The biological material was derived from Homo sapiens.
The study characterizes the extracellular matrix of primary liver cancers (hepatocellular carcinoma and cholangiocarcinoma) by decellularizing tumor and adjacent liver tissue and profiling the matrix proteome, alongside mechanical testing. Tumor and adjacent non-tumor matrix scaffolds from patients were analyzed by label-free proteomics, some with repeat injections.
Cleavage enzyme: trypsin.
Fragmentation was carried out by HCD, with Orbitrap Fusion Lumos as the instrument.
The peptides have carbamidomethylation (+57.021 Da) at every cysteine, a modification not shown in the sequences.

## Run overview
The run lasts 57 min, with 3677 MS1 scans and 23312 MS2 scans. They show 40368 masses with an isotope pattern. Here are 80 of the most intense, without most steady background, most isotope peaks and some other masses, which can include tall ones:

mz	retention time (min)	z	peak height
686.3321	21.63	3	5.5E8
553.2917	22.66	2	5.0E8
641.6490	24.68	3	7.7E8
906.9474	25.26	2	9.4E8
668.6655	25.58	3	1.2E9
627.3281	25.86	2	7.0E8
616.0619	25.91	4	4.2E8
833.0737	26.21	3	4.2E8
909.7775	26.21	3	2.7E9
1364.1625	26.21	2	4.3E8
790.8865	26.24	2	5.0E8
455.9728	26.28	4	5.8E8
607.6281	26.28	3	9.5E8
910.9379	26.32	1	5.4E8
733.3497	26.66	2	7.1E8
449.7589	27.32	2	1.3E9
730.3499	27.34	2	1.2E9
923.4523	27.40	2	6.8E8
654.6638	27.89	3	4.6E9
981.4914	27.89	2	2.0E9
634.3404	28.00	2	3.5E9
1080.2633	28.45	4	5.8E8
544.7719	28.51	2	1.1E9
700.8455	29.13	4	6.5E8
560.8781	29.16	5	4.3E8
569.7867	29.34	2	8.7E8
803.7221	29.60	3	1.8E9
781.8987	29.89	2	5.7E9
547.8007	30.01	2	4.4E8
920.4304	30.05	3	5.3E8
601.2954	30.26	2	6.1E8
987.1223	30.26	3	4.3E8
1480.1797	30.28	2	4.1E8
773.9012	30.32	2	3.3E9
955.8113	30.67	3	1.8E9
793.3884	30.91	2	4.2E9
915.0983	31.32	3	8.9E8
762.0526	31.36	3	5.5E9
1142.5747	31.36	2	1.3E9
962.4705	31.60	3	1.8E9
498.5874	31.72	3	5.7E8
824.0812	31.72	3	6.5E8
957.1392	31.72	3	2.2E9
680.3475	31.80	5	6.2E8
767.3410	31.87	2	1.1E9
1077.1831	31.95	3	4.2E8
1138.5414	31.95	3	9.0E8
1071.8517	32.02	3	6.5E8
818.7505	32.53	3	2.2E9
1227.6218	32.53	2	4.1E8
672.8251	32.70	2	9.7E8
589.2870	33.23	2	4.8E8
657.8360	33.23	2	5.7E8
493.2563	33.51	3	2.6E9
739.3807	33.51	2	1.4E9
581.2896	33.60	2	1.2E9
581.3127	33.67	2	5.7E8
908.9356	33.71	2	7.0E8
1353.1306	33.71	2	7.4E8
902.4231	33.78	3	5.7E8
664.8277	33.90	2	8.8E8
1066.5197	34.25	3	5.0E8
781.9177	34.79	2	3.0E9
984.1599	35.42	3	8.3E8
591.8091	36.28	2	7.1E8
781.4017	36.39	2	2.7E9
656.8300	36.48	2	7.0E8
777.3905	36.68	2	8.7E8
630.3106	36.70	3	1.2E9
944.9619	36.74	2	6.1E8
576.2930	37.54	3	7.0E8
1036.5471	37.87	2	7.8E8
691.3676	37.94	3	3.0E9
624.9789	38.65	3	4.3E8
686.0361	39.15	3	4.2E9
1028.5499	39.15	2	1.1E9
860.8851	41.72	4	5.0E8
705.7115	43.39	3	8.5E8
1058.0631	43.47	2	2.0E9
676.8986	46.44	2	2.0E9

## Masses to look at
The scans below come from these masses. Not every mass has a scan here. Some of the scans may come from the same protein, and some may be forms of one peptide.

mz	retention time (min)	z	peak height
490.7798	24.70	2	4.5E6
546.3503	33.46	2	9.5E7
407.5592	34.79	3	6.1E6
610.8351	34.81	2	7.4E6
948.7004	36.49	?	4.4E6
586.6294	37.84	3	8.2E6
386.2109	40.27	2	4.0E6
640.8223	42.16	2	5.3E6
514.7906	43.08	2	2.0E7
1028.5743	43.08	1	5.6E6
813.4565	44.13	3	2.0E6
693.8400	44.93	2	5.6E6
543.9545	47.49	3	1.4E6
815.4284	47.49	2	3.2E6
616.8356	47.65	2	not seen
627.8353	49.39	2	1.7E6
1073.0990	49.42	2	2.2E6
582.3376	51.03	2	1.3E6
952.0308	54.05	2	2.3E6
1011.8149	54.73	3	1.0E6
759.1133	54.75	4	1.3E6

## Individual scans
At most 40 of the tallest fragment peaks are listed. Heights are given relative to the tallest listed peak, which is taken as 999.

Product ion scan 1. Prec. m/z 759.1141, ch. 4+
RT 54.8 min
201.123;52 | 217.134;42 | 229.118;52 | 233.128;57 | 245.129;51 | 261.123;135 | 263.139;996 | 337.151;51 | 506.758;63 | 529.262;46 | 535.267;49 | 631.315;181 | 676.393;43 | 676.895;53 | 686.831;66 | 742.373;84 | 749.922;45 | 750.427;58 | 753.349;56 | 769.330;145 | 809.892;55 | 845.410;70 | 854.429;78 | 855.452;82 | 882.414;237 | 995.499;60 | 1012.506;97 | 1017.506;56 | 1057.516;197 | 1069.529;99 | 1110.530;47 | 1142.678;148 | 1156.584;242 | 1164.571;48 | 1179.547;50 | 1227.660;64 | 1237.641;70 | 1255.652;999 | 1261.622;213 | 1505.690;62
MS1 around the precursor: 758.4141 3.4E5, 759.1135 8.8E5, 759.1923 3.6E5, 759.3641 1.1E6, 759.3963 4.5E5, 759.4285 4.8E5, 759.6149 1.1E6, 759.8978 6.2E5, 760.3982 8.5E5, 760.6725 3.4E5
Fragment assignments:
1017.51 y8
1164.57 y9
1261.62 y10
631.32 y10++
1505.69 y12
753.35 y12++
809.89 y13++
845.41 y14++
201.12 b2
769.33 b7
882.41 b8
995.50 b9
1110.53 b10
686.83 y11-H2O++
1179.55 b11-H2O
Peptide: SLHVGCDLIDSFALDEPFYEHLQAEK
Conf.: 0.90
Source protein: Thrombospondin-2 (THBS2, P35442)

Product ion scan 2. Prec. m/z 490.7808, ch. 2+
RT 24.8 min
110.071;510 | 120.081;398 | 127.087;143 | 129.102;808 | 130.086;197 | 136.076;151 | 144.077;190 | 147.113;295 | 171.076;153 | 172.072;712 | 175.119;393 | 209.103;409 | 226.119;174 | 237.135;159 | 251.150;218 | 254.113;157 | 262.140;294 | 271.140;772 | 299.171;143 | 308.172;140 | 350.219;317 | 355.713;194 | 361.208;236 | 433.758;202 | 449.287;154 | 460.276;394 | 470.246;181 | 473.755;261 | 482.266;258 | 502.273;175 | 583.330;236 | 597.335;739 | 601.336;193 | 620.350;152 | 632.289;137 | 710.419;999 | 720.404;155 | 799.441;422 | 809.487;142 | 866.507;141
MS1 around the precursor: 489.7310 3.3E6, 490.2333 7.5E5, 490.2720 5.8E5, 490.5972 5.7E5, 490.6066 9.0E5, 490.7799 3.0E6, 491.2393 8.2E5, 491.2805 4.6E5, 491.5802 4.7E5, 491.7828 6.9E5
Fragment assignments:
147.11 y1
262.14 y2
361.21 y3
460.28 y4
597.34 y5
299.17 y5++
710.42 y6
355.71 y6++
809.49 y7
866.51 y8
433.76 y8++
172.07 b2
271.14 b3
620.35 b6
129.10 y1-H2O
130.09 y1-NH3
254.11 b3-NH3
144.08 a2
482.27 prec-NH3++
237.14 internal HV
251.15 internal IH
350.22 internal VIH
449.29 internal VIHV
110.07 H immonium
Peptide: NGVIHVVDK
Conf.: 0.99
Source protein: Periostin (POSTN, Q15063)

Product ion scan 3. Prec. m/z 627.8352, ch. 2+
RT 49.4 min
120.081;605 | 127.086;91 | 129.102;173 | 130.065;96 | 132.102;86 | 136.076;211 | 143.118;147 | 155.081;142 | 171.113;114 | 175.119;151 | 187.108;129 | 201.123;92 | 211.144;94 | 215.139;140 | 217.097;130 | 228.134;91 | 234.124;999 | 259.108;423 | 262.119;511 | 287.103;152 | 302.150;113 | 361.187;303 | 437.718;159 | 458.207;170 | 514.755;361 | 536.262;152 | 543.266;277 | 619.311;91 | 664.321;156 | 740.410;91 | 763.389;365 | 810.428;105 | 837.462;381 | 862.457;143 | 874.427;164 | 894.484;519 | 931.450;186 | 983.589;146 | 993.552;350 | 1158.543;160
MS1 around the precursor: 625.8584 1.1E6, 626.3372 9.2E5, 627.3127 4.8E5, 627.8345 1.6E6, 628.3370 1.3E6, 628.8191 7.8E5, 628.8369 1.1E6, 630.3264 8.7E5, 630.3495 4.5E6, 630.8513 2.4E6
Fragment assignments:
132.10 y1
740.41 y6
837.46 y7
894.48 y8
993.55 y9
262.12 b2
361.19 b3
234.12 a2
127.09 internal GP-CO
155.08 internal GP
228.13 internal QV
120.08 F immonium
Peptide: NFVGPPHFQVI
Conf.: 0.99
Source protein: Cytoplasmic FMR1-interacting protein 1 (CYFIP1, Q7L576)

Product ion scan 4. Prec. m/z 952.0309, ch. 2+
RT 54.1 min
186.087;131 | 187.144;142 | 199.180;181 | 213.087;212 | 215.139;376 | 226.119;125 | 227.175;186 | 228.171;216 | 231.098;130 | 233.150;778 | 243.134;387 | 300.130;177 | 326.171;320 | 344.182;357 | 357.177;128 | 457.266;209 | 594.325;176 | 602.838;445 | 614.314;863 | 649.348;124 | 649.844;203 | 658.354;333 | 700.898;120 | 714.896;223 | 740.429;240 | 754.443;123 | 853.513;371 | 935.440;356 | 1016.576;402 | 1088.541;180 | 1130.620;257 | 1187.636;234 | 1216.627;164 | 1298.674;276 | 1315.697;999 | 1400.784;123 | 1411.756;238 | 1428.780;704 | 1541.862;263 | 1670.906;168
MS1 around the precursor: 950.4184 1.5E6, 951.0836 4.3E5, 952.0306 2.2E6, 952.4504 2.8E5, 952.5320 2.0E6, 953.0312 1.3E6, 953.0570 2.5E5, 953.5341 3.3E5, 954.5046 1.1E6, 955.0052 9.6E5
Fragment assignments:
233.15 y2
228.17 b2
740.43 b7
853.51 b8
1016.58 b9
1130.62 b10
1187.64 b11
594.33 b11++
1315.70 b12
658.35 b12++
1428.78 b13
714.90 b13++
1541.86 b14
1670.91 b15
215.14 y2-H2O
344.18 y3-H2O
457.27 y4-H2O
1298.67 b12-NH3
649.35 b12-H2O++
649.84 b12-NH3++
1411.76 b13-NH3
1400.78 a13
186.09 internal GQ
199.18 internal IL-CO
213.09 internal ET-H2O
227.18 internal IL
231.10 internal ET
243.13 internal EL
300.13 internal NGQ
357.18 internal LNE
Peptide: VKVGLNELYNGQILETI
Conf.: 0.99
Source protein: Periostin (POSTN, Q15063)

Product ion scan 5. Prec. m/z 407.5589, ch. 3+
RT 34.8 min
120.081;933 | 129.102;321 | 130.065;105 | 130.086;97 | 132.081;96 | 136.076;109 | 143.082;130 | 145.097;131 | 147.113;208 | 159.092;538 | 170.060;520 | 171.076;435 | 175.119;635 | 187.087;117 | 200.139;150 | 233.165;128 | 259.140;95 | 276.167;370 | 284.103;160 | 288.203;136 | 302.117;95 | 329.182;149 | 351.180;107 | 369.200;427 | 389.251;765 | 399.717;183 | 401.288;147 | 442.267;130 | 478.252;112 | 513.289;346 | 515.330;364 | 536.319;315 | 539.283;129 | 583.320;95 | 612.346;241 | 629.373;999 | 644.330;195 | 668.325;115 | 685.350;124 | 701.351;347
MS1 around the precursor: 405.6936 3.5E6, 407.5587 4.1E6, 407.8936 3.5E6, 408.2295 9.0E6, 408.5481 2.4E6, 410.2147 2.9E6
Fragment assignments:
175.12 y1
276.17 y2
389.25 y3
536.32 y4
200.14 b2
329.18 b3
442.27 b4
685.35 b6
259.14 y2-NH3
539.28 b5-NH3
668.33 b6-NH3
120.08 F immonium
Peptide: KAELNEFLTR
Conf.: 0.99
Source protein: Small ribosomal subunit protein uS3 (RPS3, P23396)

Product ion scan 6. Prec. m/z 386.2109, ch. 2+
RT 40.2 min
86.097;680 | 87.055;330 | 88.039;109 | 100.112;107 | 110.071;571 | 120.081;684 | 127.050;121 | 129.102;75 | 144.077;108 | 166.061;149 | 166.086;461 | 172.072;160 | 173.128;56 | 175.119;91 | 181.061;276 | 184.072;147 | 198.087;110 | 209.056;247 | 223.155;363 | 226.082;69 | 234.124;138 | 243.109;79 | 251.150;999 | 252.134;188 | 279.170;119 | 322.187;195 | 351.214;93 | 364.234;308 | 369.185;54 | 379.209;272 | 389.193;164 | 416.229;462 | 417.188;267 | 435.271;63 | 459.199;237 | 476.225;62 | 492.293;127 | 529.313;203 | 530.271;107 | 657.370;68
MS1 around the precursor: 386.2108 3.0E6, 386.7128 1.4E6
Fragment assignments:
166.09 y1
279.17 y2
416.23 y3
529.31 y4
657.37 y6
172.07 b2
243.11 b3
226.08 b3-NH3
476.23 b5-NH3
87.06 a1
144.08 a2
223.16 internal IH-CO
251.15 internal IH
322.19 internal AIH
364.23 internal IHI
379.21 internal GAIH
435.27 internal AIHI
86.10 L/I immonium
110.07 H immonium
120.08 F immonium
Peptide: NGAIHIF
Conf.: 0.99
Source protein: Periostin (POSTN, Q15063)

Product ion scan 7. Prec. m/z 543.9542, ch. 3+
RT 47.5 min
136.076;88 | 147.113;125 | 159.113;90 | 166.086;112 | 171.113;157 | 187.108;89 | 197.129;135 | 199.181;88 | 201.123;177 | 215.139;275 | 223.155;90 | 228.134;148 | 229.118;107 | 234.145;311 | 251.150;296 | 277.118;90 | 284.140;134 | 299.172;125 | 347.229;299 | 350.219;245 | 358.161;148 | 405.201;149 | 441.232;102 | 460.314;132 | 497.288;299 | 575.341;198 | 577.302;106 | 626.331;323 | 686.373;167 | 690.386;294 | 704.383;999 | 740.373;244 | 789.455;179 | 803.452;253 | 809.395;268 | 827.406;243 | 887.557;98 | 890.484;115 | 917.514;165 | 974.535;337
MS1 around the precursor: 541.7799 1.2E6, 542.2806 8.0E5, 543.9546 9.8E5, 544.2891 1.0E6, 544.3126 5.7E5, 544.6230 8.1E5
Fragment assignments:
147.11 y1
234.15 y2
347.23 y3
460.31 y4
575.34 y5
704.38 y6
803.45 y7
890.48 y8
251.15 b2
350.22 b3
497.29 b4
626.33 b5
740.37 b6
827.41 b7
686.37 y6-H2O
809.40 b7-H2O
405.20 b7-H2O++
223.16 a2
159.11 internal SV-CO
187.11 internal SV
201.12 internal LS
229.12 internal VE
277.12 internal FE
358.16 internal EDI
Peptide: HLVFENSVEDILSK
Conf.: 0.99
Source protein: Thrombospondin-2 (THBS2, P35442)

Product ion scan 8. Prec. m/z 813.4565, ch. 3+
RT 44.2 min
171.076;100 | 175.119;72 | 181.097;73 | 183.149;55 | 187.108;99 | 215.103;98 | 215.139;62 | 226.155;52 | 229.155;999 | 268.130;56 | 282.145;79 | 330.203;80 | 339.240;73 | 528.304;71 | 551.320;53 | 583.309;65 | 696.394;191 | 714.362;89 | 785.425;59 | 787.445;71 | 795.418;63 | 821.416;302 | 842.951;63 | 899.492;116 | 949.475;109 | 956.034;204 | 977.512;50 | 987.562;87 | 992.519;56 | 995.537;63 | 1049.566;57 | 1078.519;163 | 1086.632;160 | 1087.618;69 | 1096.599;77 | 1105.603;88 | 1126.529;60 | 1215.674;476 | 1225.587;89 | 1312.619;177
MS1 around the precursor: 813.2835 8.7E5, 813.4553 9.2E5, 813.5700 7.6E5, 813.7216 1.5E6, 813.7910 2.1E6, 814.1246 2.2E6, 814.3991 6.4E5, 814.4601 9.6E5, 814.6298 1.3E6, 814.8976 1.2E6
Fragment assignments:
229.16 y2
330.20 y3
528.30 y5
226.16 b2
339.24 b3
551.32 b5
787.45 b7
987.56 b9
1086.63 b10
1215.67 b11
842.95 b15++
899.49 b16++
956.03 b17++
1105.60 b20++
1096.60 b20-H2O++
187.11 internal VS
583.31 internal PKDEI
696.39 internal PKDEIL
Peptide: KPLPDHVSIVEPKDEILPTTPI
Conf.: 0.99
Source protein: Small ribosomal subunit protein uS3 (RPS3, P23396)

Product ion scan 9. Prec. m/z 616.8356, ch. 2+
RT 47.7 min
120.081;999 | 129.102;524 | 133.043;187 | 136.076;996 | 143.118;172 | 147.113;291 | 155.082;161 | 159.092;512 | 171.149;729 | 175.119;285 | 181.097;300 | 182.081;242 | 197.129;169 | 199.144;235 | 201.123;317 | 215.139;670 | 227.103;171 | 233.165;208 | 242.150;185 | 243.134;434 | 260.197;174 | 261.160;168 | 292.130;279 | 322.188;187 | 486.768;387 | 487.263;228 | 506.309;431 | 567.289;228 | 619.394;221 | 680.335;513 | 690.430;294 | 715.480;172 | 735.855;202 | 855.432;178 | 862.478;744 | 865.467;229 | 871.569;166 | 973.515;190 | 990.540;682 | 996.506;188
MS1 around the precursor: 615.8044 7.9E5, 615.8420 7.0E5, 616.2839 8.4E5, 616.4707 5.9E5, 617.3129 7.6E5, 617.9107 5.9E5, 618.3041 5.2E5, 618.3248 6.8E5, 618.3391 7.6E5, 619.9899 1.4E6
Fragment assignments:
175.12 y1
322.19 y2
506.31 y4
619.39 y5
690.43 y6
862.48 y8
990.54 y9
243.13 b2
973.52 y9-NH3
486.77 y9-H2O++
487.26 y9-NH3++
215.14 a2
233.17 internal LF-CO
261.16 internal LF
120.08 F immonium
Peptide: LEQGDALALFR
Conf.: 0.99
Source protein: Ras GTPase-activating-like protein IQGAP1 (IQGAP1, P46940)

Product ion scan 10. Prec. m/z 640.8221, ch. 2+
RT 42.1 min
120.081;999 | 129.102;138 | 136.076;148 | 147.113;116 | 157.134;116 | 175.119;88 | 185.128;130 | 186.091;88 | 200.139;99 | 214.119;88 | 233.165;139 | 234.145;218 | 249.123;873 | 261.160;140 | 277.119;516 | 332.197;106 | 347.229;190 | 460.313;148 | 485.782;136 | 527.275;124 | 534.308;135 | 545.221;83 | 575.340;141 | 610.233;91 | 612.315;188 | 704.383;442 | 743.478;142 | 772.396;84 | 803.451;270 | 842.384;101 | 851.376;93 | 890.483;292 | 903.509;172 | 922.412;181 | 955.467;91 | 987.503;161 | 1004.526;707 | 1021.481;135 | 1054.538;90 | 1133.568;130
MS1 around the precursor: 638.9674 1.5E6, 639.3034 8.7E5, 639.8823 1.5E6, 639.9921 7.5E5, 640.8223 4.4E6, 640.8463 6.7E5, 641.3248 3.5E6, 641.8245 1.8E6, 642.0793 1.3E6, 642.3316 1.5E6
Relative to scan 7, this peptide measures about 349.21 Da lighter. Shared peaks include scan 7's y1, y2, y3, y4, y5, y6, y7 and y8. Shifted by that mass: that scan's b5 to 277.12 (b2 here).
Fragment assignments:
147.11 y1
234.15 y2
347.23 y3
460.31 y4
575.34 y5
704.38 y6
803.45 y7
890.48 y8
1004.53 y9
1133.57 y10
277.12 b2
129.10 y1-H2O
987.50 y9-NH3
249.12 a2
120.08 F immonium
Peptide: FENSVEDILSK
Conf.: 0.99
Source protein: Thrombospondin-2 (THBS2, P35442)

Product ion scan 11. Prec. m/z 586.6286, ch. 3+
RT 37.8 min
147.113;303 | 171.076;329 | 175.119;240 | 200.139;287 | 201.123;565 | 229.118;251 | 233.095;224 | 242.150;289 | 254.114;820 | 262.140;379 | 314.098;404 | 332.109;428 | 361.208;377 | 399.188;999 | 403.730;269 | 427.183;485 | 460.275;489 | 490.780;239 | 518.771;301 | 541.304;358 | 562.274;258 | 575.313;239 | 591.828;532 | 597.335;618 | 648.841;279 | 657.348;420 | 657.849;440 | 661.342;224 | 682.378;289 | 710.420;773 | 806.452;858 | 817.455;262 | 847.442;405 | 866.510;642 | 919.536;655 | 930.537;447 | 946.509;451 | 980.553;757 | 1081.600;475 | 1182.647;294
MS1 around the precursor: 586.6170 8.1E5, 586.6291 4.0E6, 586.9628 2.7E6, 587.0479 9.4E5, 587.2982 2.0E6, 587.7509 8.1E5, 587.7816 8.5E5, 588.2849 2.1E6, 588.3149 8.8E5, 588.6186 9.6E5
Compared with scan 2, the neutral mass is about 777.32 Da heavier. Recurring here: that scan's y1, y2, y3, y4, y5, y6 and y8.
Fragment assignments:
147.11 y1
262.14 y2
361.21 y3
460.28 y4
597.34 y5
710.42 y6
866.51 y8
980.55 y9
490.78 y9++
1081.60 y10
541.30 y10++
1182.65 y11
591.83 y11++
657.35 y12++
332.11 b3
648.84 y12-NH3++
314.10 b3-H2O
427.18 b4-H2O
201.12 internal DI-CO
229.12 internal DI
233.10 internal MT
657.85 y12++ iso1
Peptide: ESDIMTTNGVIHVVDK
Conf.: 0.99
Source protein: Periostin (POSTN, Q15063)

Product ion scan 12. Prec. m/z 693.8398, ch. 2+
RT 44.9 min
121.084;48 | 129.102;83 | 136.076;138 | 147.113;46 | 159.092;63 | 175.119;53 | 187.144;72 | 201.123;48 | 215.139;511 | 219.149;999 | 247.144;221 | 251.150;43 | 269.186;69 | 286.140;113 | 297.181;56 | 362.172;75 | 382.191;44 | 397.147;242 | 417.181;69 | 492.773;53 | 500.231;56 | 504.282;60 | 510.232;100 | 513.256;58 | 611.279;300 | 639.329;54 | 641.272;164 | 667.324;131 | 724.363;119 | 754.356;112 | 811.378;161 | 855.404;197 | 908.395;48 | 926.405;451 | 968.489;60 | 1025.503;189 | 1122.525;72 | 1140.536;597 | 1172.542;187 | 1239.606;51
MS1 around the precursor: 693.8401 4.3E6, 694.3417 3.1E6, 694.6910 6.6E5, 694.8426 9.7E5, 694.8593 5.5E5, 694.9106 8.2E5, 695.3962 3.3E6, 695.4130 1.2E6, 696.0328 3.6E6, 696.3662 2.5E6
Fragment assignments:
215.14 y2
611.28 y6
724.36 y7
855.40 y8
968.49 y9
1025.50 y10
513.26 y10++
1140.54 y11
1239.61 y12
247.14 b2
362.17 b3
1172.54 b11
1122.53 y11-H2O
219.15 a2
251.15 internal IH
286.14 internal DGL
382.19 internal MIH
397.15 internal HSGD
417.18 internal DGLM
Peptide: FVDGLMIHSGDPV
Conf.: 0.99
Source protein: Small ribosomal subunit protein uS3 (RPS3, P23396)

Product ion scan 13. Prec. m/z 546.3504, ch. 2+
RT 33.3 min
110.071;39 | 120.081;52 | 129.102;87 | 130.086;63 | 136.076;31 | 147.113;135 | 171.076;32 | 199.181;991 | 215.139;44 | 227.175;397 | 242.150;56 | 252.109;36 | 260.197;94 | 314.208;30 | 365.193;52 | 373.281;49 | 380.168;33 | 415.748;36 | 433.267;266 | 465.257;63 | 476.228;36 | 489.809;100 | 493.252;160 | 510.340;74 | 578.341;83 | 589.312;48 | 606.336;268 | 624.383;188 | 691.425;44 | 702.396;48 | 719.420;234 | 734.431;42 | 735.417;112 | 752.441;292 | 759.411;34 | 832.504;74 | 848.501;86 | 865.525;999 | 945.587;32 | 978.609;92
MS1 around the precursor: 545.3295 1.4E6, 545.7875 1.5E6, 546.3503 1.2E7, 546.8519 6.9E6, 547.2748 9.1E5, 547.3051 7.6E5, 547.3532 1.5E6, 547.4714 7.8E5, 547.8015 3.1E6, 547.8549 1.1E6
Fragment assignments:
147.11 y1
260.20 y2
373.28 y3
510.34 y4
624.38 y5
752.44 y6
865.53 y7
433.27 y7++
978.61 y8
489.81 y8++
227.18 b2
719.42 b6
832.50 b7
945.59 b8
129.10 y1-H2O
130.09 y1-NH3
735.42 y6-NH3
848.50 y7-NH3
702.40 b6-NH3
199.18 a2
691.43 a6
242.15 internal LQ
252.11 internal NH
365.19 internal NHI
380.17 internal QNH
493.25 internal LQNH
110.07 H immonium
Peptide: LILQNHILK
Conf.: 0.99
Source protein: Periostin (POSTN, Q15063)

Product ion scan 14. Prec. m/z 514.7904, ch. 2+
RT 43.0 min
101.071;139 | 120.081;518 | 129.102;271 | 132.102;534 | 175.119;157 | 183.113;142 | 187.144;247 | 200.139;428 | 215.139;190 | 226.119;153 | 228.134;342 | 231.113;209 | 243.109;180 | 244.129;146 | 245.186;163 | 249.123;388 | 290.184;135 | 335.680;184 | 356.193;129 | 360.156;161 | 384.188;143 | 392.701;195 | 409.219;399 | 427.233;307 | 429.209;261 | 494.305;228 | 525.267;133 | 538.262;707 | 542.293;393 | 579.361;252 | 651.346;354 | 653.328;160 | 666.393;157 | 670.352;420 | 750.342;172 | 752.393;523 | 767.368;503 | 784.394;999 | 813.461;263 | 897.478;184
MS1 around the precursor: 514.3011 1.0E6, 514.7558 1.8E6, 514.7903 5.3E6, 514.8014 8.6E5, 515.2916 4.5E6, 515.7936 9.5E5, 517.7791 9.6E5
Fragment assignments:
132.10 y1
245.19 y2
244.13 b2
429.21 b4
542.29 b5
670.35 b6
335.68 b6++
784.39 b7
392.70 b7++
897.48 b8
226.12 b2-H2O
525.27 b5-NH3
653.33 b6-NH3
767.37 b7-NH3
384.19 b7-NH3++
356.19 internal LQN
427.23 internal NALQ
101.07 Q immonium
Peptide: DKNALQNII
Conf.: 0.99
Source protein: Periostin (POSTN, Q15063)

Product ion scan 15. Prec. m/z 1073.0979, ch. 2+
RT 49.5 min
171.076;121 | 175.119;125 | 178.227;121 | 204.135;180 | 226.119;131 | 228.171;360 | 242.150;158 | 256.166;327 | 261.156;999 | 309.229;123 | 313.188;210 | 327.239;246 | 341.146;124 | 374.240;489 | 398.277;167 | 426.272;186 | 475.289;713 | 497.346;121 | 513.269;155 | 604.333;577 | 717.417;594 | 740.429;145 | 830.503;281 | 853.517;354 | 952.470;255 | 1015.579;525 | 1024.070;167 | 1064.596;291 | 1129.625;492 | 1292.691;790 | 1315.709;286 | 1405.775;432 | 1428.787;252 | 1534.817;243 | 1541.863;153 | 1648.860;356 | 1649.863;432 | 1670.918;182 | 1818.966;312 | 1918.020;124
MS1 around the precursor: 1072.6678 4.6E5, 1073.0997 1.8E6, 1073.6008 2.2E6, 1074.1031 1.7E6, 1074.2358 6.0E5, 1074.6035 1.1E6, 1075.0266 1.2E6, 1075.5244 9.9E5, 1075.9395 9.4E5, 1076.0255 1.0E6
Against scan 4, this peptide measures about 242.13 Da heavier. The peaks in common include that scan's b2, b7, b8, b12, b13, b14 and b15. Shifted by that mass: that scan's y2 to 475.29 (y5 here).
Fragment assignments:
204.14 y2
261.16 y3
374.24 y4
475.29 y5
604.33 y6
717.42 y7
830.50 y8
1015.58 y10
1129.63 y11
1292.69 y12
1405.78 y13
1534.82 y14
1648.86 y15
1818.97 y17
1918.02 y18
228.17 b2
327.24 b3
497.35 b5
740.43 b7
853.52 b8
1315.71 b12
1428.79 b13
1541.86 b14
1670.92 b15
309.23 b3-H2O
1064.60 prec-NH3++
242.15 internal QI
398.28 internal KVGL
1649.86 y15 iso1
Peptide: VKVGLNELYNGQILETIGGK
Conf.: 0.99
Source protein: Periostin (POSTN, Q15063)

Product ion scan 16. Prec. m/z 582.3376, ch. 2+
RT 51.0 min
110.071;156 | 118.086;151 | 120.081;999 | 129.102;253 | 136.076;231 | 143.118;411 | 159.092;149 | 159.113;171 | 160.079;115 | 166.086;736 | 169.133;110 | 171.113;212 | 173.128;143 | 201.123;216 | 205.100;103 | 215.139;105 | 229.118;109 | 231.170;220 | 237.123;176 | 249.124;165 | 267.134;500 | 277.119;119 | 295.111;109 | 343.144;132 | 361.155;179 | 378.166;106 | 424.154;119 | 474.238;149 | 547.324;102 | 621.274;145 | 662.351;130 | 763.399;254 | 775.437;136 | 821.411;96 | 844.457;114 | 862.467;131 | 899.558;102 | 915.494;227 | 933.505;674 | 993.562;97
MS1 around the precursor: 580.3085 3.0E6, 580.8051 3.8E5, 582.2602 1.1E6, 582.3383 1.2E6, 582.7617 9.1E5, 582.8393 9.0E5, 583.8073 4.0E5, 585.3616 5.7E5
Fragment assignments:
118.09 y1
231.17 y2
993.56 y9
171.11 b2
662.35 b6
775.44 b7
862.47 b8
933.51 b9
844.46 b8-H2O
915.49 b9-H2O
143.12 a2
173.13 internal VT-CO
201.12 internal VT
120.08 F immonium
Peptide: AVTDKFLSAIV
Conf.: 0.99
Source protein: Ras GTPase-activating-like protein IQGAP1 (IQGAP1, P46940)

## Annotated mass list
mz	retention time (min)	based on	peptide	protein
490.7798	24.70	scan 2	NGVIHVVDK	POSTN
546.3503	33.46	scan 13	LILQNHILK	POSTN
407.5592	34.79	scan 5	KAELNEFLTR	RPS3
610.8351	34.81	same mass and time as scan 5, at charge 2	KAELNEFLTR	RPS3
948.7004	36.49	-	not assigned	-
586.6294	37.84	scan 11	ESDIMTTNGVIHVVDK	POSTN
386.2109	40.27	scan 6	NGAIHIF	POSTN
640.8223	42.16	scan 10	FENSVEDILSK	THBS2
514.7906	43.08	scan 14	DKNALQNII	POSTN
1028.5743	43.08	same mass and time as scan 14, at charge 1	DKNALQNII	POSTN
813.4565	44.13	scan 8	KPLPDHVSIVEPKDEILPTTPI	RPS3
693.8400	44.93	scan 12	FVDGLMIHSGDPV	RPS3
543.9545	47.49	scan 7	HLVFENSVEDILSK	THBS2
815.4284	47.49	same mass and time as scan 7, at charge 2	HLVFENSVEDILSK	THBS2
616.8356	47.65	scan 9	LEQGDALALFR	IQGAP1
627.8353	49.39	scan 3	NFVGPPHFQVI	CYFIP1
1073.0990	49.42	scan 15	VKVGLNELYNGQILETIGGK	POSTN
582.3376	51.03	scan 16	AVTDKFLSAIV	IQGAP1
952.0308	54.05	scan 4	VKVGLNELYNGQILETI	POSTN
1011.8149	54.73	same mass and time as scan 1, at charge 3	SLHVGCDLIDSFALDEPFYEHLQAEK	THBS2
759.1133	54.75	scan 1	SLHVGCDLIDSFALDEPFYEHLQAEK	THBS2

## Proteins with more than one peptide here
- Scans 1, 7 and 10: 3 peptides of Thrombospondin-2 (THBS2, P35442). These scans cover residues 162-187 and 210-223 of its 1172 residues.
- Scans 2, 4, 6, 11, 13, 14 and 15: 7 peptides of Periostin (POSTN, Q15063). These scans cover residues 427-455, 482-488, 555-563 and 611-626 of its 836 residues.
- Scans 5, 8 and 12: 3 peptides of Small ribosomal subunit protein uS3 (RPS3, P23396). These scans cover residues 18-27, 152-164 and 202-223 of its 243 residues.
- Scans 9 and 16: 2 peptides of Ras GTPase-activating-like protein IQGAP1 (IQGAP1, P46940). These scans cover residues 316-326 and 1140-1150 of its 1657 residues.